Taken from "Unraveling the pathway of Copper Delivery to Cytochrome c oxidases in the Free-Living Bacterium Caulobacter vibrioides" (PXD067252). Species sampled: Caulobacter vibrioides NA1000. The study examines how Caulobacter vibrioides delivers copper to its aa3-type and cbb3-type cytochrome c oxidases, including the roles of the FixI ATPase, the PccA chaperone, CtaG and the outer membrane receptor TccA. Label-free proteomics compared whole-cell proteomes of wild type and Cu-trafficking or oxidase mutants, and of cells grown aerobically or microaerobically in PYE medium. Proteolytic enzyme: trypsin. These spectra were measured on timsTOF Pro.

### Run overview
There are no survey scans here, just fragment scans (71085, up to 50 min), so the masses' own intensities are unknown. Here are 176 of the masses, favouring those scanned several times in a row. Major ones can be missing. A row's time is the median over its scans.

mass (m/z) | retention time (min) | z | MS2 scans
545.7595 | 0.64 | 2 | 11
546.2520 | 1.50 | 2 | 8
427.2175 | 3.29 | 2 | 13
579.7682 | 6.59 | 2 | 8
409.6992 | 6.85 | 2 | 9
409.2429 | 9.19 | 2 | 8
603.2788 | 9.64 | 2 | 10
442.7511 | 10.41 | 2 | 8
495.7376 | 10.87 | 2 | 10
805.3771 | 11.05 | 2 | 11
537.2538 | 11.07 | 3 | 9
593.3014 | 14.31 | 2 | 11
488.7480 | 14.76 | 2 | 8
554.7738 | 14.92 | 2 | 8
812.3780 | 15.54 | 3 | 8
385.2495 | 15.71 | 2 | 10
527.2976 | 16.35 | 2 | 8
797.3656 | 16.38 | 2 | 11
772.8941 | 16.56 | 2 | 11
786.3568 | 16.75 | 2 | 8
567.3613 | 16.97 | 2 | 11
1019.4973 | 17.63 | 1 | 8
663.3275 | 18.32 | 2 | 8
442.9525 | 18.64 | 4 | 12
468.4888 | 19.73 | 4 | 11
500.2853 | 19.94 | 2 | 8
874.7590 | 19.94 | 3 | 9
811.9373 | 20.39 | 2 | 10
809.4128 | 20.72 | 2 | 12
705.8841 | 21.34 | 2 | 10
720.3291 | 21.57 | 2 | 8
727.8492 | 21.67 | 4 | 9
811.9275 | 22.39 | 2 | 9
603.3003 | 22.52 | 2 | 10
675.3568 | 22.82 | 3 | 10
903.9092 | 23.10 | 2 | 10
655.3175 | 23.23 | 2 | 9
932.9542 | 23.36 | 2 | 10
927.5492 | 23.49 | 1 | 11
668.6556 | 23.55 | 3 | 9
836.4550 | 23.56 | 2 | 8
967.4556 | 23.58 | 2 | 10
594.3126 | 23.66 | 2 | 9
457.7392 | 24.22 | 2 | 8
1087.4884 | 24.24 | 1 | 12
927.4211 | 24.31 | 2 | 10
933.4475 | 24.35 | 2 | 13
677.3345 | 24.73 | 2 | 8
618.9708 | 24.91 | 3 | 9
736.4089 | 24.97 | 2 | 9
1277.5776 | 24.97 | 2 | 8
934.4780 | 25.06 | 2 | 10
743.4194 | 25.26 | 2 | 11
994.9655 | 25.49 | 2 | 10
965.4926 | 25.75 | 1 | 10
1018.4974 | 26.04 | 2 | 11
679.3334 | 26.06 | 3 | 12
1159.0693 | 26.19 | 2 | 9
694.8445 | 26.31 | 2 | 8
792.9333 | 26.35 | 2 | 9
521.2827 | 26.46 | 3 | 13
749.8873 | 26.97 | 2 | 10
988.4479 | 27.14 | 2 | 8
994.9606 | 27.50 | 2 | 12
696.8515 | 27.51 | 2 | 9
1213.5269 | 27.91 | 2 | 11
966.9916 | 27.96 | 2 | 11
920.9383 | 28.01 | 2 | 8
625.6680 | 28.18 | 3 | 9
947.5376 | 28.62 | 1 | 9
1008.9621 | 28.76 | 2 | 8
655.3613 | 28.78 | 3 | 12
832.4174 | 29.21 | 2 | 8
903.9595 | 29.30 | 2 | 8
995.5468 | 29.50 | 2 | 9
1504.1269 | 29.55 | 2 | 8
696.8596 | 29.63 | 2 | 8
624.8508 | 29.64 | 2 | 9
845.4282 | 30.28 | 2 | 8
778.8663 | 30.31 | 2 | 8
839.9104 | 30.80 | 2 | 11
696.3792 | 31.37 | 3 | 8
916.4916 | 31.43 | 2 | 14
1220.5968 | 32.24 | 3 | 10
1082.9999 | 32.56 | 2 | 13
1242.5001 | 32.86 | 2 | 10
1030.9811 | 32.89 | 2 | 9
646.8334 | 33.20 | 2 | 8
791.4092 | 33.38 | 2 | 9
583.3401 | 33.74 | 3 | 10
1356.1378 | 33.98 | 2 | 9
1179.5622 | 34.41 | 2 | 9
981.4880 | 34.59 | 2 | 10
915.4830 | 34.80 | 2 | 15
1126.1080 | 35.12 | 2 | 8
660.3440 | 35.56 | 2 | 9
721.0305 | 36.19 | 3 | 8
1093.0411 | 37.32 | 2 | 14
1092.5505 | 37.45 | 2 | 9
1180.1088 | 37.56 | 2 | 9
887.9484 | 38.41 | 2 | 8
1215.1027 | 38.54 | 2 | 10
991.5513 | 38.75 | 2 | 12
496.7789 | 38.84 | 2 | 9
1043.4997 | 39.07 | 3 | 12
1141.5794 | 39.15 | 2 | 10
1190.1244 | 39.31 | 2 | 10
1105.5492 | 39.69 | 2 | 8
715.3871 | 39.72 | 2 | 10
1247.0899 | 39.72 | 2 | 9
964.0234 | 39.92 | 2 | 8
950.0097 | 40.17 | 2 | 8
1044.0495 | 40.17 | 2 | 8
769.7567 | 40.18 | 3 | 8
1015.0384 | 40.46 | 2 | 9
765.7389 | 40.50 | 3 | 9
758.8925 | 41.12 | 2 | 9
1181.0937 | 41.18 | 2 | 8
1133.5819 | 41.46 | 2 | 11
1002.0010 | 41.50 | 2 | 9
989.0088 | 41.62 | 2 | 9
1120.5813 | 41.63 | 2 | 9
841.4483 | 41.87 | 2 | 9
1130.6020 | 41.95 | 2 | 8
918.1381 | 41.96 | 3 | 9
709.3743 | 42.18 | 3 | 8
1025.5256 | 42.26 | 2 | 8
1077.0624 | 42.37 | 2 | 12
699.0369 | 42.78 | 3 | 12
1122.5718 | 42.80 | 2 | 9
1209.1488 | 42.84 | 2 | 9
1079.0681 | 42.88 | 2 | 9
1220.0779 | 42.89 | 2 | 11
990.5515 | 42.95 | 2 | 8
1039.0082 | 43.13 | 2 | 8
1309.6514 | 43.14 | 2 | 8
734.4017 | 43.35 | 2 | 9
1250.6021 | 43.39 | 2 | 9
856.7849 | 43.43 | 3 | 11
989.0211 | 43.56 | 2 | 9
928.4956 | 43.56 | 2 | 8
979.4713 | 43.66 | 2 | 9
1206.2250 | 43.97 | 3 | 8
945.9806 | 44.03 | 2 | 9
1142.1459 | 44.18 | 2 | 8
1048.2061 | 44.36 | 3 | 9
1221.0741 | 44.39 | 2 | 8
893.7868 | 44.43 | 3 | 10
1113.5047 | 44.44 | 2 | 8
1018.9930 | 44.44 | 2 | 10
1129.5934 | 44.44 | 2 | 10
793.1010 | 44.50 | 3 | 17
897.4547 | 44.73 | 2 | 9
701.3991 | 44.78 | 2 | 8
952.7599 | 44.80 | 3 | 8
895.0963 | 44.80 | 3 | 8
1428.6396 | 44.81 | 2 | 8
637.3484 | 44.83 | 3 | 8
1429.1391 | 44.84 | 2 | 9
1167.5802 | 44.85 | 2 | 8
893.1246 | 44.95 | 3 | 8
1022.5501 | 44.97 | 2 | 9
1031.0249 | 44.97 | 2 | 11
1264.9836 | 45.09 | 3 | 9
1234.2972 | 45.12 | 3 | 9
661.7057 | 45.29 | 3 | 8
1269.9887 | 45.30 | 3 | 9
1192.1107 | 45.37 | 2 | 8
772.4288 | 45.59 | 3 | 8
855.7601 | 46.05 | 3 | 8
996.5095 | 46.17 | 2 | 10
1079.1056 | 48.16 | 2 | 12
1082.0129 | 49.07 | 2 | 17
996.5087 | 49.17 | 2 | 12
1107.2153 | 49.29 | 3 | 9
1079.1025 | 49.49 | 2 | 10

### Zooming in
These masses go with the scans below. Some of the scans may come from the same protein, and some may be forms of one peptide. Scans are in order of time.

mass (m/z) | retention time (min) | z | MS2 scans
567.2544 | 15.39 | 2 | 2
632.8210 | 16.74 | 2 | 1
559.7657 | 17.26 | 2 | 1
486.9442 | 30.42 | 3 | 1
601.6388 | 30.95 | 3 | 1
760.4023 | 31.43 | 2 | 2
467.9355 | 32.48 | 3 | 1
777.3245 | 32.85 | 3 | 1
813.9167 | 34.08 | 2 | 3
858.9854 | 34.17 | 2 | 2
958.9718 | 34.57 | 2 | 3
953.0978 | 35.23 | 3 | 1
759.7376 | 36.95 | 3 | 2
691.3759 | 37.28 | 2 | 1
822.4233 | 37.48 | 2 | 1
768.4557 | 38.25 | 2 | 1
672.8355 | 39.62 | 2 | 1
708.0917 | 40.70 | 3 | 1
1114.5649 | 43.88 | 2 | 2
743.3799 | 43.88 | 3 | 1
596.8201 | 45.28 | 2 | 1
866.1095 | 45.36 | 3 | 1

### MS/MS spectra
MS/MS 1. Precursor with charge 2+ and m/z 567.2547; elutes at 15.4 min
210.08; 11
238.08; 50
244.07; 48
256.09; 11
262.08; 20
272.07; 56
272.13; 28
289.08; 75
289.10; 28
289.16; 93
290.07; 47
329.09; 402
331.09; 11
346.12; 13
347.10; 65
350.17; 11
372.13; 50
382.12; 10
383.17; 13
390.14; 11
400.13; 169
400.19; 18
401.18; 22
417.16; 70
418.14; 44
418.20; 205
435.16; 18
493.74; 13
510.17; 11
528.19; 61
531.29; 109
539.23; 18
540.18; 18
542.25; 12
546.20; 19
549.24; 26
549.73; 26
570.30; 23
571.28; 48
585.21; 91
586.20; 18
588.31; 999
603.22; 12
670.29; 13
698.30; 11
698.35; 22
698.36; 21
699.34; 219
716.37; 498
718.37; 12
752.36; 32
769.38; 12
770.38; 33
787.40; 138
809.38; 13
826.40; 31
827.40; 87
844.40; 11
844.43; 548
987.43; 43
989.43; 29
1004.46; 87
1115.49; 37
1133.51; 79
Best candidate: EC[Carbamidomethyl]GAQGLENR, probability 99%
Identified fragments: {"a2": 262.08, "b2-18": 272.07, "y2-17": 272.13, "internal-C[Carbamidomethyl]GA": 289.10, "y2": 289.16, "b3-18": 329.09, "b3": 347.10, "y6-17^2": 350.17, "a4": 390.14, "b4-18": 400.13, "y3-18": 400.19, "y3-17": 401.18, "internal-C[Carbamidomethyl]GAQ": 417.16, "b4": 418.14, "y3": 418.20, "b5-18": 528.19, "y4": 531.29, "b5": 546.20, "y5-18": 570.30, "y5-17": 571.28, "b6-18": 585.21, "y5": 588.31, "b6": 603.22, "y6-18": 698.36, "y6-17": 699.34, "y6": 716.37, "y7-17": 770.38, "y7": 787.40, "y8-17": 827.40, "y8": 844.43, "y9-17": 987.43, "y9": 1004.46}

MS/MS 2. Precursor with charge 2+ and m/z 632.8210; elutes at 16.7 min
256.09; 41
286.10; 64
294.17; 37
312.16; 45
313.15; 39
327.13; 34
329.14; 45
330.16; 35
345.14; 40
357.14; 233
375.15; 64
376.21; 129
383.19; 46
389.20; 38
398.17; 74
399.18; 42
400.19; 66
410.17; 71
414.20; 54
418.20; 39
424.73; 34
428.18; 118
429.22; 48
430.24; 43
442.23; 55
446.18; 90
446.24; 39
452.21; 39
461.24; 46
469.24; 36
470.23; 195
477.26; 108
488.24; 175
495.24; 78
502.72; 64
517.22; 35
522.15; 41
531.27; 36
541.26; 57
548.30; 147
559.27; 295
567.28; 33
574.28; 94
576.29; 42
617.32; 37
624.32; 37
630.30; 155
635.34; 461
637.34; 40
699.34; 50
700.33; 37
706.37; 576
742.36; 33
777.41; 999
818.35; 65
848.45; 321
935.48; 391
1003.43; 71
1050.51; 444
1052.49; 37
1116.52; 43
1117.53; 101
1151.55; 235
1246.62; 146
Best candidate: no reliable match

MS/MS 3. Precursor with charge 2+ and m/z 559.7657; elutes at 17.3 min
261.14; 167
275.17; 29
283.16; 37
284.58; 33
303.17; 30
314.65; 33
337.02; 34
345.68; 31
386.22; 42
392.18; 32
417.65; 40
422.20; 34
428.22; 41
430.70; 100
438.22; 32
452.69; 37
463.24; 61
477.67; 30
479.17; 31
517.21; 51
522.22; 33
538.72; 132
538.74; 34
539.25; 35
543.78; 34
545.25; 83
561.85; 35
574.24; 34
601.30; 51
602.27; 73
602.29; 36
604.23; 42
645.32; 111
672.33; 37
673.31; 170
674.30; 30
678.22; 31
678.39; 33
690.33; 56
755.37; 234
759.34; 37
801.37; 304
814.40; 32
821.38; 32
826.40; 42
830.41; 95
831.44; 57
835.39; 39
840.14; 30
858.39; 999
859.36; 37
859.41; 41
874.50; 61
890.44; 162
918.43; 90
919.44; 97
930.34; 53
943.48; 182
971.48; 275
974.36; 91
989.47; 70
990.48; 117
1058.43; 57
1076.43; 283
Best candidate: VREC[Carbamidomethyl]GAQGLE, probability 99%
Identified fragments: {"y2": 261.14, "b7-18^2": 392.18, "b4": 545.25, "b5": 602.27, "b6": 673.31, "b7": 801.37, "b8": 858.39, "a9": 943.48, "b9": 971.48}

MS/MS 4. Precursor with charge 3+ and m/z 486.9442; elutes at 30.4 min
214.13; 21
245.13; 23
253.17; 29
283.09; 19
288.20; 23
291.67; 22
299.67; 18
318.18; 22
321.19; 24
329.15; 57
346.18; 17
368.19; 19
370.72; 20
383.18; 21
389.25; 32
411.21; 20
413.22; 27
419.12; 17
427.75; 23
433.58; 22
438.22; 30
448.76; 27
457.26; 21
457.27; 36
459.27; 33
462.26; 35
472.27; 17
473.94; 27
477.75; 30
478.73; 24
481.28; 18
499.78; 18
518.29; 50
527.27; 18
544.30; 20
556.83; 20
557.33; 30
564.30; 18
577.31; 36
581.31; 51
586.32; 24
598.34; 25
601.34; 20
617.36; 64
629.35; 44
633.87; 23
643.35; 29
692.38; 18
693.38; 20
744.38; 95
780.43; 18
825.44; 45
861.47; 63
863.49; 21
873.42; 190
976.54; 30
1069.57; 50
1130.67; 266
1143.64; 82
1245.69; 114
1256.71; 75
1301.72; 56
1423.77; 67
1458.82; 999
Best candidate: GRDIRPFVETLR, probability 99%
Identified fragments: {"b2": 214.13, "y2": 288.20, "b5^2": 299.67, "b3": 329.15, "y3": 389.25, "b7-17^2": 413.22, "b8-18^2": 462.26, "p-17^3": 481.28, "y4": 518.29, "b9-17^2": 527.27, "y9-18^2": 556.83, "y9-17^2": 557.33, "b10-18^2": 577.31, "b5-17": 581.31, "b10^2": 586.32, "b5": 598.34, "y5": 617.36, "b7-17": 825.44, "y7": 861.47, "y9": 1130.67, "y10": 1245.69, "p": 1458.82}

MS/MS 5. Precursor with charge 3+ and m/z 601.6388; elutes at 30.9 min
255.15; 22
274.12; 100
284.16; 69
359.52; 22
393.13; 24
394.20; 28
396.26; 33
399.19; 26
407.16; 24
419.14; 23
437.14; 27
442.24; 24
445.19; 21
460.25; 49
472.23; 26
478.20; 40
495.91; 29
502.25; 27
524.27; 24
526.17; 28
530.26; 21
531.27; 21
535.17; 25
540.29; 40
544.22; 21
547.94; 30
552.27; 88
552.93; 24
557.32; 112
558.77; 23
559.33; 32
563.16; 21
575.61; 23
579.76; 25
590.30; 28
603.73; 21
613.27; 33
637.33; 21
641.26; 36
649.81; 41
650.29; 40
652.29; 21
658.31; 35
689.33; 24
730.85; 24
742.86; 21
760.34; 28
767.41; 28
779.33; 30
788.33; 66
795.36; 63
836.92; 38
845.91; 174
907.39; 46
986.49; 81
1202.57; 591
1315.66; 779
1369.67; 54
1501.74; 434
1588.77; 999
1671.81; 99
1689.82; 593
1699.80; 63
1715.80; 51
Best candidate: LTSWLSEQATEPERR, probability 99%
Identified fragments: {"internal-SW": 274.12, "b3-18": 284.16, "y6^2": 394.20, "internal-ATEP": 399.19, "y4-17": 540.29, "y4": 557.32, "y11-17^2": 649.81, "y12-17^2": 742.86, "y8": 986.49, "y10": 1202.57, "y11": 1315.66, "y12": 1501.74, "y13": 1588.77, "y14-18": 1671.81, "y14": 1689.82}

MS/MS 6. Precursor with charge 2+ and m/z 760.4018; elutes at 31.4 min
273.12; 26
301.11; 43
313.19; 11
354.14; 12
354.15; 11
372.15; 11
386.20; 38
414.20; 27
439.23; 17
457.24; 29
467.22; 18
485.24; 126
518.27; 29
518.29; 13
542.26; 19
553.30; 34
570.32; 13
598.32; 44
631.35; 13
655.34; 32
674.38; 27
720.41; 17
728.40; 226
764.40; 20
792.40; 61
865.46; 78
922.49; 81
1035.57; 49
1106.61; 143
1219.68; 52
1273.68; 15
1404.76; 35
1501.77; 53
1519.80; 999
Best candidate: NADLALYRAKGDGR, probability 90%
Identified fragments: {"a3": 273.12, "b3": 301.11, "b4": 414.20, "a5": 457.24, "b5-18": 467.22, "b5": 485.24, "y9^2": 518.29, "b6": 598.32, "y8": 922.49, "y9": 1035.57, "y10": 1106.61, "y11": 1219.68, "p": 1519.80}

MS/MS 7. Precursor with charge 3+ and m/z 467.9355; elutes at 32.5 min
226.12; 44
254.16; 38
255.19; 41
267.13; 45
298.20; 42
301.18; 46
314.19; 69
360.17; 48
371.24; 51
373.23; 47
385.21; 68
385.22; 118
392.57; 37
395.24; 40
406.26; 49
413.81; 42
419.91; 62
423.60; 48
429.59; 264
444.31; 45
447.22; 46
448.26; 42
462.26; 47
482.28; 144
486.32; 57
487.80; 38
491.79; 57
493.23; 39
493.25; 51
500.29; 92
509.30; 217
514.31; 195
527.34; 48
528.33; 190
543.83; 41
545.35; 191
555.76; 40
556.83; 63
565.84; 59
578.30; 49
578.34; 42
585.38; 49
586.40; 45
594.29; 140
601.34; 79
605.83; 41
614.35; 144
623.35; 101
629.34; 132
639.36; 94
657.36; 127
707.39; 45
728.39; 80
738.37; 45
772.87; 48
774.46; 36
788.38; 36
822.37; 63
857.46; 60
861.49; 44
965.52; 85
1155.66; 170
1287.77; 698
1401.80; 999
Best candidate: DIRPFVETLRR, probability 99%
Identified fragments: {"y2-17": 314.19, "internal-TLR": 371.24, "b3": 385.22, "y3": 444.31, "p-17^3": 462.26, "b4": 482.28, "y8-18^2": 500.29, "y8^2": 509.30, "internal-IRPF": 514.31, "y4-18": 527.34, "y4-17": 528.33, "y4": 545.35, "y9-18^2": 578.34, "b10-17^2": 605.83, "b10^2": 614.35, "b5": 629.34, "y5-17": 657.36, "b6": 728.39, "b7": 857.46, "y9-18": 1155.66, "p": 1401.80}

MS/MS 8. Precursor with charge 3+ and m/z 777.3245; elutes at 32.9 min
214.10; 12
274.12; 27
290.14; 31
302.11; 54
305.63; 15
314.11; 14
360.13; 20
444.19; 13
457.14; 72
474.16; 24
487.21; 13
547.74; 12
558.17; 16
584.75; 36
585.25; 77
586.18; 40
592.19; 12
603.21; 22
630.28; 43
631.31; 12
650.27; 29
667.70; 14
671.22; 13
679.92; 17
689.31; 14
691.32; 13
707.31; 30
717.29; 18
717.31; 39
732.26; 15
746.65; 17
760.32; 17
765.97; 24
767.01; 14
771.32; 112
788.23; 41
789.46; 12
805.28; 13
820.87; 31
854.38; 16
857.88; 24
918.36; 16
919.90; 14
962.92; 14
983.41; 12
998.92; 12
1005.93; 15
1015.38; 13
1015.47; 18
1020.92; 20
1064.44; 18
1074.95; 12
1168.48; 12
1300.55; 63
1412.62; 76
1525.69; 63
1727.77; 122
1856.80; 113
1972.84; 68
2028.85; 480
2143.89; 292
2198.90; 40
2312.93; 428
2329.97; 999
Best candidate: WDGDESDILMGQEHSPQDDR, probability 99%
Identified fragments: {"a2": 274.12, "y2": 290.14, "b2": 302.11, "b4": 474.16, "y10^2": 584.75, "b5": 603.21, "y5": 630.28, "y11^2": 650.27, "y6": 717.31, "p-18^3": 771.32, "b7": 805.28, "y14^2": 820.87, "y7": 854.38, "b8": 918.36, "y16-18^2": 919.90, "y8": 983.41, "y18-18^2": 1005.93, "b18^2": 1020.92, "y10": 1168.48, "y12": 1412.62, "y13": 1525.69, "y15": 1727.77, "y16": 1856.80, "y18": 2028.85, "y19": 2143.89, "p": 2329.97}

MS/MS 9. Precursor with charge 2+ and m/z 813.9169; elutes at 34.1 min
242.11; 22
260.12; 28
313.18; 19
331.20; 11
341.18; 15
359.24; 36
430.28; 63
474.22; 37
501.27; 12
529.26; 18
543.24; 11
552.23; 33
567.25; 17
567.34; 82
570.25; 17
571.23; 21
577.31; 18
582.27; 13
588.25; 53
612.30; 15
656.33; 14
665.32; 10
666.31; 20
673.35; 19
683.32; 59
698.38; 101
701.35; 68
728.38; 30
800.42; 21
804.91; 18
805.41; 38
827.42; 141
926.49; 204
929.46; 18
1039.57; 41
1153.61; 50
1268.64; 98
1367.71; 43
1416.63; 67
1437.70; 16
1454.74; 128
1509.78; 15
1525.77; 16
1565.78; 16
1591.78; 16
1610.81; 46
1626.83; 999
Best candidate: TASVDNIVEMHAAIR, probability 99%
Identified fragments: {"b3-18": 242.11, "b3": 260.12, "b4-18": 341.18, "y3": 359.24, "y4": 430.28, "b5": 474.22, "y5": 567.34, "b6-18": 570.25, "b6-17": 571.23, "y10^2": 577.31, "a7": 673.35, "y6": 698.38, "b7": 701.35, "b8": 800.42, "p-18^2": 804.91, "p-17^2": 805.41, "y7": 827.42, "y8": 926.49, "b9": 929.46, "y9": 1039.57, "y10": 1153.61, "y11": 1268.64, "y12": 1367.71, "y13-17": 1437.70, "y13": 1454.74, "y14": 1525.77, "p": 1626.83}

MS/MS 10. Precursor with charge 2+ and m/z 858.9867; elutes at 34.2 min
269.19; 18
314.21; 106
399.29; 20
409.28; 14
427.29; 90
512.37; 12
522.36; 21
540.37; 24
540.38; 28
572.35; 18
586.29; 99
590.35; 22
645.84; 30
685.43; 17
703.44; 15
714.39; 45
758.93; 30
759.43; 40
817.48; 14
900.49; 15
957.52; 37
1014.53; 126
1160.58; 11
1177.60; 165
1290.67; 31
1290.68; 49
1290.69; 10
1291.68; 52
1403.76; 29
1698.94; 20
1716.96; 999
Best candidate: TVLILYGGSVKPENAR, probability 99%
Identified fragments: {"b3": 314.21, "a4": 399.29, "b4-18": 409.28, "b4": 427.29, "b5-18": 522.36, "b5": 540.37, "y5": 586.29, "y12^2": 645.84, "b6-18": 685.43, "b6": 703.44, "y6": 714.39, "y14^2": 758.93, "y14^2+i": 759.43, "b8": 817.48, "y8": 900.49, "y9": 957.52, "y10": 1014.53, "y11-17": 1160.58, "y11": 1177.60, "y12": 1290.68, "y12+i": 1291.68, "y13": 1403.76, "p": 1716.96}

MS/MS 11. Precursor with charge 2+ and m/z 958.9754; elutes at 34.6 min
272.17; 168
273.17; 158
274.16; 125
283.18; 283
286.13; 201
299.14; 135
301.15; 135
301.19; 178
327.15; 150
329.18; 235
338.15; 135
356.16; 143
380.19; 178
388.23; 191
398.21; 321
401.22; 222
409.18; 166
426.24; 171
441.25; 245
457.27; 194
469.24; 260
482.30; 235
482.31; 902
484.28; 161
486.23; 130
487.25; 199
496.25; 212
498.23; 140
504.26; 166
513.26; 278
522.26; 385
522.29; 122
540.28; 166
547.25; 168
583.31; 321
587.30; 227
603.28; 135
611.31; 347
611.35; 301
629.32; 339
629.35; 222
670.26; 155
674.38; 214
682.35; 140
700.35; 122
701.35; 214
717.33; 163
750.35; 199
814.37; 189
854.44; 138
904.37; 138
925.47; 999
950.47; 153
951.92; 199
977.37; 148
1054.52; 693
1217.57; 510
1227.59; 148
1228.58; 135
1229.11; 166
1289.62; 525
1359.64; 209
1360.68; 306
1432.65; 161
Best candidate: GGTLSAAAAYEAENEPLPR, probability 99%
Identified fragments: {"y2": 272.17, "internal-SAAA": 301.15, "a4": 301.19, "b4": 329.18, "b6-18": 469.24, "y4": 482.31, "b6": 487.25, "b7-18": 540.28, "b8-18": 611.31, "y5": 611.35, "b8": 629.32, "b9-18": 682.35, "b9": 700.35, "y7": 854.44, "y8": 925.47, "p-17^2": 950.47, "y9": 1054.52, "y10": 1217.57, "y12": 1359.64}

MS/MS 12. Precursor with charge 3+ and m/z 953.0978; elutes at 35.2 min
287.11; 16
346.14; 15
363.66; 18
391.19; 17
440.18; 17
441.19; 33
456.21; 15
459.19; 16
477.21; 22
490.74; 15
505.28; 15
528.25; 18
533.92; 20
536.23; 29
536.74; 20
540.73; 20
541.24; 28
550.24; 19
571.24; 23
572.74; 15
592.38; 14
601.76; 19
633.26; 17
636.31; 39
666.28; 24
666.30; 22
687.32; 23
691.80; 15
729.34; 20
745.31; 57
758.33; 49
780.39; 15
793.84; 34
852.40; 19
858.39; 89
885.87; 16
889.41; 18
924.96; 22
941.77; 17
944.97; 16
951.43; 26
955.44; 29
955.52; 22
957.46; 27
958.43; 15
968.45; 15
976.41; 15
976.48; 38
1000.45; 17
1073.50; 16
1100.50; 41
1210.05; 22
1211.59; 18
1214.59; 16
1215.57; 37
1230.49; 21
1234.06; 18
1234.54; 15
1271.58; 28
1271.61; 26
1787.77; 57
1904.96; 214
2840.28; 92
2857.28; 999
Best candidate: SSGAHTGDVSAEMVADAGGSLVIC[Carbamidomethyl]GHSER, probability 99%
Identified fragments: {"y3": 391.19, "b5": 440.18, "b10-18^2": 441.19, "y4": 528.25, "b6": 541.24, "b12^2": 550.24, "y12^2": 636.31, "b15-18^2": 691.80, "y14^2": 729.34, "y6": 745.31, "b16^2": 758.33, "b17^2": 793.84, "y7": 858.39, "y8": 957.46, "b22^2": 1000.45, "y11": 1214.59, "b13": 1230.49, "b26^2": 1234.06, "y12": 1271.61, "b20": 1787.77, "p": 2857.28}

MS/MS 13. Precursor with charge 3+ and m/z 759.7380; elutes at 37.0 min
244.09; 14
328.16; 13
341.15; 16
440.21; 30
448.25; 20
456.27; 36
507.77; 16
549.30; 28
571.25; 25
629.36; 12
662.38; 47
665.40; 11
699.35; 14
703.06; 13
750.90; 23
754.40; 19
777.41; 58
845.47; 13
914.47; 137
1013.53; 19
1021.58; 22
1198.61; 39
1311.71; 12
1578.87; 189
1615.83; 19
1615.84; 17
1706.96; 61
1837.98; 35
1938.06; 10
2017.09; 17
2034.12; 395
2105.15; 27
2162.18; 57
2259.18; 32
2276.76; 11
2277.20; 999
Best candidate: DGAPVMKPGLLGQVHDLTATTR, probability 99%
Identified fragments: {"b3": 244.09, "b4": 341.15, "b5": 440.21, "y4": 448.25, "internal-PVMK": 456.27, "y5": 549.30, "b6": 571.25, "y6": 662.38, "b7": 699.35, "b15^2": 750.90, "y7": 777.41, "y16-17^2": 845.47, "y8": 914.47, "y9": 1013.53, "y11": 1198.61, "y12": 1311.71, "y15": 1578.87, "b16": 1615.83, "y16": 1706.96, "y17": 1837.98, "y19-17": 2017.09, "y19": 2034.12, "y20": 2105.15, "y21": 2162.18, "p": 2277.20}

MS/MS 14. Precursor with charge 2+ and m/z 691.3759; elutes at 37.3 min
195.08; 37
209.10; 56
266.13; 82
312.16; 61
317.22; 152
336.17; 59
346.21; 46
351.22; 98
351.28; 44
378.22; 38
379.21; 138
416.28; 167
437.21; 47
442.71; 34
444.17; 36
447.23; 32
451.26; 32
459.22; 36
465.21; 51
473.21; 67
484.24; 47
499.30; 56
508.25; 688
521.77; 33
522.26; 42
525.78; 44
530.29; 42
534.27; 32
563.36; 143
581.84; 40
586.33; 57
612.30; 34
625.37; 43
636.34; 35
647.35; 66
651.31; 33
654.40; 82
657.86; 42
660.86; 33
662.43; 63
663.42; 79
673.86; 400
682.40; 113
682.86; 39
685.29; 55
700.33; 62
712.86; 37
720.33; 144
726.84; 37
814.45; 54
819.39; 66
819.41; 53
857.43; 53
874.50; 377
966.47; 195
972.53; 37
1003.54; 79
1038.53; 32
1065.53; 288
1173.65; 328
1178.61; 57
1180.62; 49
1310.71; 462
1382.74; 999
Best candidate: AHGLEPDVFVLGK, probability 99%
Identified fragments: {"b2": 209.10, "b3": 266.13, "internal-PDV": 312.16, "y3": 317.22, "internal-VFV": 346.21, "b4": 379.21, "y4": 416.28, "internal-PDVF": 459.22, "b5": 508.25, "y5": 563.36, "y12-17^2": 647.35, "y6": 662.43, "p-17^2": 682.86, "b7": 720.33, "b8": 819.39, "y8": 874.50, "b9": 966.47, "y9": 1003.54, "b10": 1065.53, "y11": 1173.65, "b11": 1178.61, "y12": 1310.71}

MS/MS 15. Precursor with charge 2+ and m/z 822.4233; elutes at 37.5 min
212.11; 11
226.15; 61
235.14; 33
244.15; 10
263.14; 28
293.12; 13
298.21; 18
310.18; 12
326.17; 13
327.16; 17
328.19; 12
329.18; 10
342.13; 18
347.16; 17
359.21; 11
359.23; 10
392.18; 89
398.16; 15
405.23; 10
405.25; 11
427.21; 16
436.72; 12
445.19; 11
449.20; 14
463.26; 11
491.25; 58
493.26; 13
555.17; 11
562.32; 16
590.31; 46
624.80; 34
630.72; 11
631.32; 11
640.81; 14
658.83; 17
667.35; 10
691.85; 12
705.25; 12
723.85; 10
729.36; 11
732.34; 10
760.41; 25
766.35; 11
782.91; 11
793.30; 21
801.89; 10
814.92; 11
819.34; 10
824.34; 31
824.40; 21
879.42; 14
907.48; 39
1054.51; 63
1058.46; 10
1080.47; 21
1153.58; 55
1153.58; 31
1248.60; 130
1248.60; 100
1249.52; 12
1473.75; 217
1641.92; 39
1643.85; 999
Best candidate: VYEVVGDT[Dehydrated]PDLDIAR, probability 15% or VYEVVGDTPDLD[Dehydrated]IAR, probability 10% or VYEVVGDTPD[Dehydrated]LDIAR, probability 5% or VYEVVGD[Dehydrated]TPDLDIAR, probability 5%
The doubt is over which residue is modified.
Identified fragments, taking the likeliest candidate: {"a2": 235.14, "b2": 263.14, "y3": 359.23, "b3": 392.18, "b4": 491.25, "a5": 562.32, "b5": 590.31, "y10": 1054.51, "y11": 1153.58}

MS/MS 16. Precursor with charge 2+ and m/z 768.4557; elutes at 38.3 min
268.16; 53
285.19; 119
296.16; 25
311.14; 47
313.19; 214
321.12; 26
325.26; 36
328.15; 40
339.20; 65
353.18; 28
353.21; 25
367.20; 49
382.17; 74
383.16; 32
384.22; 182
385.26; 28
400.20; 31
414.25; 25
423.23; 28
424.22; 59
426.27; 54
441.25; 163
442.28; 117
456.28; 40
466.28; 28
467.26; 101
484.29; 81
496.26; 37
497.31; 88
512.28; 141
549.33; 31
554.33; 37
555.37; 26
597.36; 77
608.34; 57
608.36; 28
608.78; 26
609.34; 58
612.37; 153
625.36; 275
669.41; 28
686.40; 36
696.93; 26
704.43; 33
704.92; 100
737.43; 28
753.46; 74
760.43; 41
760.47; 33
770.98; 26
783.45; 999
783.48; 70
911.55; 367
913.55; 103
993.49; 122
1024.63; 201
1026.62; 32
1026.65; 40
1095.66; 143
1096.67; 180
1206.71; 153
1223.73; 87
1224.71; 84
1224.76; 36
Best candidate: GAAIQALKPMLGPLR, probability 99%
Identified fragments: {"internal-LGP": 268.16, "a4": 285.19, "b4": 313.19, "internal-AAIQ": 384.22, "y3": 385.26, "b5-18": 423.23, "b5-17": 424.22, "internal-IQAL": 426.27, "b5": 441.25, "y4": 442.28, "y8^2": 456.28, "a6": 484.29, "internal-PMLGP": 496.26, "b6": 512.28, "b7-17": 608.34, "internal-PMLGPL": 609.34, "y11^2": 612.37, "b7": 625.36, "y6": 686.40, "y13^2": 704.43, "b8": 753.46, "y7": 783.45, "y8": 911.55, "y9": 1024.63, "y10": 1095.66, "y10+i": 1096.67, "y11-17": 1206.71, "y11": 1223.73}

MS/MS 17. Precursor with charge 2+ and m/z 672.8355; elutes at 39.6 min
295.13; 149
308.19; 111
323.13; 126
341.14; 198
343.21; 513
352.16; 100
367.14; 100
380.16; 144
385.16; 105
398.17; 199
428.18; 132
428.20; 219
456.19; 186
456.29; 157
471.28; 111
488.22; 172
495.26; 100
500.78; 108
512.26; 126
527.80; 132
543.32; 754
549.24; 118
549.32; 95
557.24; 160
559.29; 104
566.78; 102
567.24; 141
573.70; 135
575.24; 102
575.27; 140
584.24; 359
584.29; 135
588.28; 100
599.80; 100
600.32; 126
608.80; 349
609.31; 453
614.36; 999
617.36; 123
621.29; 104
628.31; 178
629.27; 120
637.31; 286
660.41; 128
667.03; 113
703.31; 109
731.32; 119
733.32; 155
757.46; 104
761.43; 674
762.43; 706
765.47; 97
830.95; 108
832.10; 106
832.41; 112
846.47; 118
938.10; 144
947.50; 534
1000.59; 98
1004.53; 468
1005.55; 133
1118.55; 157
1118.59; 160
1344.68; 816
Best candidate: AGPDGWFASLPAR, probability 99%
Identified fragments: {"b4-18": 323.13, "b4": 341.14, "y3": 343.21, "b5-18": 380.16, "b5": 398.17, "internal-PDGW": 456.19, "y4": 456.29, "y5": 543.32, "b6": 584.24, "y11-18^2": 599.80, "y11^2": 608.80, "y11^2+i": 609.31, "y6": 614.36, "y12-18^2": 628.31, "y12^2": 637.31, "a7": 703.31, "b7": 731.32, "y7": 761.43, "y8": 947.50, "y9": 1004.53}

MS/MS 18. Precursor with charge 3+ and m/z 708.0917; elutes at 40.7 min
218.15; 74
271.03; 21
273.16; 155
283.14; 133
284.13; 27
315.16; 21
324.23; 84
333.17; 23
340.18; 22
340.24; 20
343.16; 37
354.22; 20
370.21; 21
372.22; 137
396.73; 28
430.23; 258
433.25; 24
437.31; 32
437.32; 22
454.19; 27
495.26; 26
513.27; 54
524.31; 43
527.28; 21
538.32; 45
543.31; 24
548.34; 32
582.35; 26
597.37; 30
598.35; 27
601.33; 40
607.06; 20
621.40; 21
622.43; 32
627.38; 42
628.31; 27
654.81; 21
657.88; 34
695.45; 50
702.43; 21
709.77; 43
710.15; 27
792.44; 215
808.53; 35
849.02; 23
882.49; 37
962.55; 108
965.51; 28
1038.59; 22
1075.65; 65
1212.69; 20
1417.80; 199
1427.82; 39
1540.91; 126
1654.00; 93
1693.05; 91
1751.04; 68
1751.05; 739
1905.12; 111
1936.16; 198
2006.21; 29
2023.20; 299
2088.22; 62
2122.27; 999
Best candidate: VSGKPLLLLYRPEILPDAK, probability 99%
Identified fragments: {"y2": 218.15, "internal-SGK": 273.16, "y3-18": 315.16, "internal-PLL": 324.23, "y3": 333.17, "b4-18": 354.22, "b4": 372.22, "y4": 430.23, "internal-LYR": 433.25, "y5": 543.31, "b6": 582.35, "y10^2": 601.33, "y11^2": 657.88, "b7": 695.45, "p-17^3": 702.43, "b8": 808.53, "y8": 882.49, "y9": 1038.59, "y12": 1427.82, "y13": 1540.91, "y14": 1654.00, "b15": 1693.05, "y15": 1751.05, "b17": 1905.12, "y17": 1936.16, "y18": 2023.20, "p": 2122.27}

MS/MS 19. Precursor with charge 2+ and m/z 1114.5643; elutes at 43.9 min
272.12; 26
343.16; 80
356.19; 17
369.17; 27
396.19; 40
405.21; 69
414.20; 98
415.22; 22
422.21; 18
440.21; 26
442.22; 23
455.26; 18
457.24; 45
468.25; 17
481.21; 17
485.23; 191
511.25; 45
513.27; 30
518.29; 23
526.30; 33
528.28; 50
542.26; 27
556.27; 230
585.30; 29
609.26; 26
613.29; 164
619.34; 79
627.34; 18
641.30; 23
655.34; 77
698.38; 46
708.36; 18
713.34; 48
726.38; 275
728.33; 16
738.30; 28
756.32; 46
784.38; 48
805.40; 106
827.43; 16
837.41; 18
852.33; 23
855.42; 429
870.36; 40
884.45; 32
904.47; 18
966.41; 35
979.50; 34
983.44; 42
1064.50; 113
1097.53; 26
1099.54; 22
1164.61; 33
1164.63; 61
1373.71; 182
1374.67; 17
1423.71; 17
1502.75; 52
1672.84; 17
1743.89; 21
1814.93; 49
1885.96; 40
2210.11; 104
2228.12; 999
Best candidate: AEAAAAAGLEPIVC[Carbamidomethyl]VGETLETR, probability 99%
Identified fragments: {"b3": 272.12, "b4": 343.16, "b5-18": 396.19, "y3": 405.21, "b5": 414.20, "a6": 457.24, "b6": 485.23, "y4": 518.29, "a7": 528.28, "b7": 556.27, "a8": 585.30, "b8": 613.29, "y5": 619.34, "a9": 698.38, "b9-18": 708.36, "b9": 726.38, "y7": 805.40, "b10-18": 837.41, "b10": 855.42, "y8": 904.47, "y9": 1064.50, "b13": 1164.63, "y12": 1373.71, "b15": 1423.71, "y13": 1502.75, "y15": 1672.84, "y16": 1743.89, "y17": 1814.93, "y18": 1885.96, "p": 2228.12}

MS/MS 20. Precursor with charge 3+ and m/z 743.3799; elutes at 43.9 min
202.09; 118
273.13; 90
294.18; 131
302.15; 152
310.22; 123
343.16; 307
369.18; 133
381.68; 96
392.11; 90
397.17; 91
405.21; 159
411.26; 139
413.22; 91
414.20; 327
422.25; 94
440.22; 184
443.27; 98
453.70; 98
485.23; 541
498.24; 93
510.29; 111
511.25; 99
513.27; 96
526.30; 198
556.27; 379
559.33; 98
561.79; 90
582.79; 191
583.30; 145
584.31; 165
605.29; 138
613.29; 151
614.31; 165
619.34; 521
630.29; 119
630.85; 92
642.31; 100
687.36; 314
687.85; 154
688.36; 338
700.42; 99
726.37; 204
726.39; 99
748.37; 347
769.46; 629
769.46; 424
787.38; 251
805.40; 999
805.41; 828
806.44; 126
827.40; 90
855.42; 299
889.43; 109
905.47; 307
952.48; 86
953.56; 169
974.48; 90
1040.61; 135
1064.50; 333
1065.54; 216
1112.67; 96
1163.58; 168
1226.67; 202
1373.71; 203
Same neutral mass as scan 19, in a different charge state and at about the same time. Shared peaks include scan 19's b8, b9, b10, y3, y5, y7, y9 and y12.
Best candidate: AEAAAAAGLEPIVC[Carbamidomethyl]VGETLETR, probability 99%
Identified fragments: {"b4": 343.16, "y3": 405.21, "b5": 414.20, "b6": 485.23, "b7": 556.27, "b8": 613.29, "y5": 619.34, "y12^2": 687.36, "b9": 726.37, "y6": 748.37, "y7-18": 787.38, "y7": 805.40, "b10": 855.42, "b11": 952.48, "y9": 1064.50, "b12": 1065.54, "y10": 1163.58, "y12": 1373.71}

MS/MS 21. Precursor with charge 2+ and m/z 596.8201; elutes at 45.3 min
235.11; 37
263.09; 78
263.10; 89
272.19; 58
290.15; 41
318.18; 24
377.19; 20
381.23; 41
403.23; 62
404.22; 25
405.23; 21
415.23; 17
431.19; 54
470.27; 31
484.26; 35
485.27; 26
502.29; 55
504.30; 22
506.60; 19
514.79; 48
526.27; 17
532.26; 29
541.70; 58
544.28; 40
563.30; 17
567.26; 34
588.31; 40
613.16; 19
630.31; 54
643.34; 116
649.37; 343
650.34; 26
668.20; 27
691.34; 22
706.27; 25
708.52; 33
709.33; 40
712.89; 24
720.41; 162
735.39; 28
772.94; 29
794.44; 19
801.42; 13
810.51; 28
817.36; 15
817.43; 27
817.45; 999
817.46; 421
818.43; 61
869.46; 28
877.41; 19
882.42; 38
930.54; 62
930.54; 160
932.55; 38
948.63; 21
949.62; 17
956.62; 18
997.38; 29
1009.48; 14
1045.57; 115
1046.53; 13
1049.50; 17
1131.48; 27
Best candidate: FDLPAFVLDR, probability 99%
Identified fragments: {"a2": 235.11, "b2": 263.10, "y2": 290.15, "internal-AFV": 318.18, "y3": 403.23, "internal-PAFV": 415.23, "y4-17": 485.27, "b5-18": 526.27, "b5": 544.28, "p-17^2": 588.31, "y5": 649.37, "b6": 691.34, "y6": 720.41, "y7": 817.46, "y8": 930.54, "y9": 1045.57}

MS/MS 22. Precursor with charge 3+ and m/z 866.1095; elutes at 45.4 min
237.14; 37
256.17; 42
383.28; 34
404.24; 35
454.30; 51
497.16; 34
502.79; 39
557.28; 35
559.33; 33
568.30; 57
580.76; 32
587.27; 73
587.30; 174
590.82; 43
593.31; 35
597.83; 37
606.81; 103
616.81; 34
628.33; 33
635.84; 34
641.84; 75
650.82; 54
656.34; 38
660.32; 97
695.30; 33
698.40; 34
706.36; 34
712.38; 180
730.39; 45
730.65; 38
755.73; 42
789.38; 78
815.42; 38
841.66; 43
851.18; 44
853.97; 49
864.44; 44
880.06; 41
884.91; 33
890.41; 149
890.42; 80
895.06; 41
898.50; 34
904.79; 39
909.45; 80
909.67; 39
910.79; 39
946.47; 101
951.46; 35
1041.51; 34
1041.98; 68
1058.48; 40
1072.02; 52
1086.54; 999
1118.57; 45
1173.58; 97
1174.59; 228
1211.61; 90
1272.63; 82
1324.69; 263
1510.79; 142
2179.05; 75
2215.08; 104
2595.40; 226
Best candidate: GVLIAPFHNMMLVSPVTEDAAIDR, probability 90%
Identified fragments: {"internal-AAI": 256.17, "b5": 454.30, "y11^2": 587.30, "y6": 660.32, "b13^2": 712.38, "y7": 789.38, "y15-18^2": 815.42, "b16^2": 853.97, "y8": 890.42, "y19^2": 1072.02, "y10": 1086.54, "y11": 1173.58, "b11": 1211.61, "y12": 1272.63, "b12": 1324.69, "b14": 1510.79}

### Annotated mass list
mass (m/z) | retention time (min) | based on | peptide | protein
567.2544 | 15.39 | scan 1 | EC[Carbamidomethyl]GAQGLENR | Beta/gamma crystallin family protein (A0A0H3C6F3)
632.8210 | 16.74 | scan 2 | no label | -
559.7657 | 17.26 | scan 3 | VREC[Carbamidomethyl]GAQGLE | Beta/gamma crystallin family protein (A0A0H3C6F3)
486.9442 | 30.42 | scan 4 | GRDIRPFVETLR | Glycosyltransferase family 99 protein WbsX (A0A0H3C4C1)
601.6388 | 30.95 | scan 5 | LTSWLSEQATEPERR | Phosphoglycerate mutase family protein (A0A0H3C7A6)
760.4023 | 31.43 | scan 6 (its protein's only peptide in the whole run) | NADLALYRAKGDGR | PAS family GGDEF/EAL protein (A0A0H3C695) (rests on one peptide)
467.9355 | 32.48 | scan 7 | DIRPFVETLRR | Glycosyltransferase family 99 protein WbsX (A0A0H3C4C1)
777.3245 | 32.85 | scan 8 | WDGDESDILMGQEHSPQDDR | Glycosyltransferase family 99 protein WbsX (A0A0H3C4C1)
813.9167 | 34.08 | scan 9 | TASVDNIVEMHAAIR | tpiA
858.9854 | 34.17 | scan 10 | TVLILYGGSVKPENAR | tpiA
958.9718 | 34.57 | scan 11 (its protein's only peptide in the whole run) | GGTLSAAAAYEAENEPLPR | pbpZ (rests on one peptide)
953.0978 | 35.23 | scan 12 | SSGAHTGDVSAEMVADAGGSLVIC[Carbamidomethyl]GHSER | tpiA
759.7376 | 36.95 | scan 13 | DGAPVMKPGLLGQVHDLTATTR | Glutamate-1-semialdehyde 2,1-aminomutase (A0A0H3CCT4)
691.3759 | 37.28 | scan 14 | AHGLEPDVFVLGK | Glutamate-1-semialdehyde 2,1-aminomutase (A0A0H3CCT4)
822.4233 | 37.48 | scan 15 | VYEVVGDT[Dehydrated]PDLDIAR (only a guess) | Beta/gamma crystallin family protein (A0A0H3C6F3), if the peptide is right
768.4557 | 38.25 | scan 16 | GAAIQALKPMLGPLR | Glycosyltransferase family 99 protein WbsX (A0A0H3C4C1)
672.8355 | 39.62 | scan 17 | AGPDGWFASLPAR | Glycosyltransferase family 99 protein WbsX (A0A0H3C4C1)
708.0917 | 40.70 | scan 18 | VSGKPLLLLYRPEILPDAK | Glycosyltransferase family 99 protein WbsX (A0A0H3C4C1)
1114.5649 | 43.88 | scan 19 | AEAAAAAGLEPIVC[Carbamidomethyl]VGETLETR | tpiA
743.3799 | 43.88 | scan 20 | AEAAAAAGLEPIVC[Carbamidomethyl]VGETLETR | tpiA
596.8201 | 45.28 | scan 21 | FDLPAFVLDR | Purine nucleoside phosphorylase (A0A0H3C4W1)
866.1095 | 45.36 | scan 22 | GVLIAPFHNMMLVSPVTEDAAIDR | Glutamate-1-semialdehyde 2,1-aminomutase (A0A0H3CCT4)

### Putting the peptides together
- Scans 1 and 3: 2 peptides of Beta/gamma crystallin family protein (CCNA_01076, A0A0H3C6F3). These scans cover residues 75-86 of its 203 residues. Scan 15 may belong here too.
- Scans 4, 7, 8, 16, 17 and 18: 6 peptides of Glycosyltransferase family 99 protein WbsX (CCNA_00669, A0A0H3C4C1). These scans cover residues 90-102, 142-156, 338-357, 375-393 and 651-663 of its 818 residues.
- Scans 9, 10, 12, 19 and 20: 4 peptides of Triosephosphate isomerase (tpiA, Q9A733). These scans cover residues 76-104, 119-140, 181-195 and 208-223 of its 253 residues.
- Scans 13, 14 and 22: 3 peptides of Glutamate-1-semialdehyde 2,1-aminomutase (CCNA_03241, A0A0H3CCT4). These scans cover residues 192-213, 286-298 and 429-452 of its 466 residues.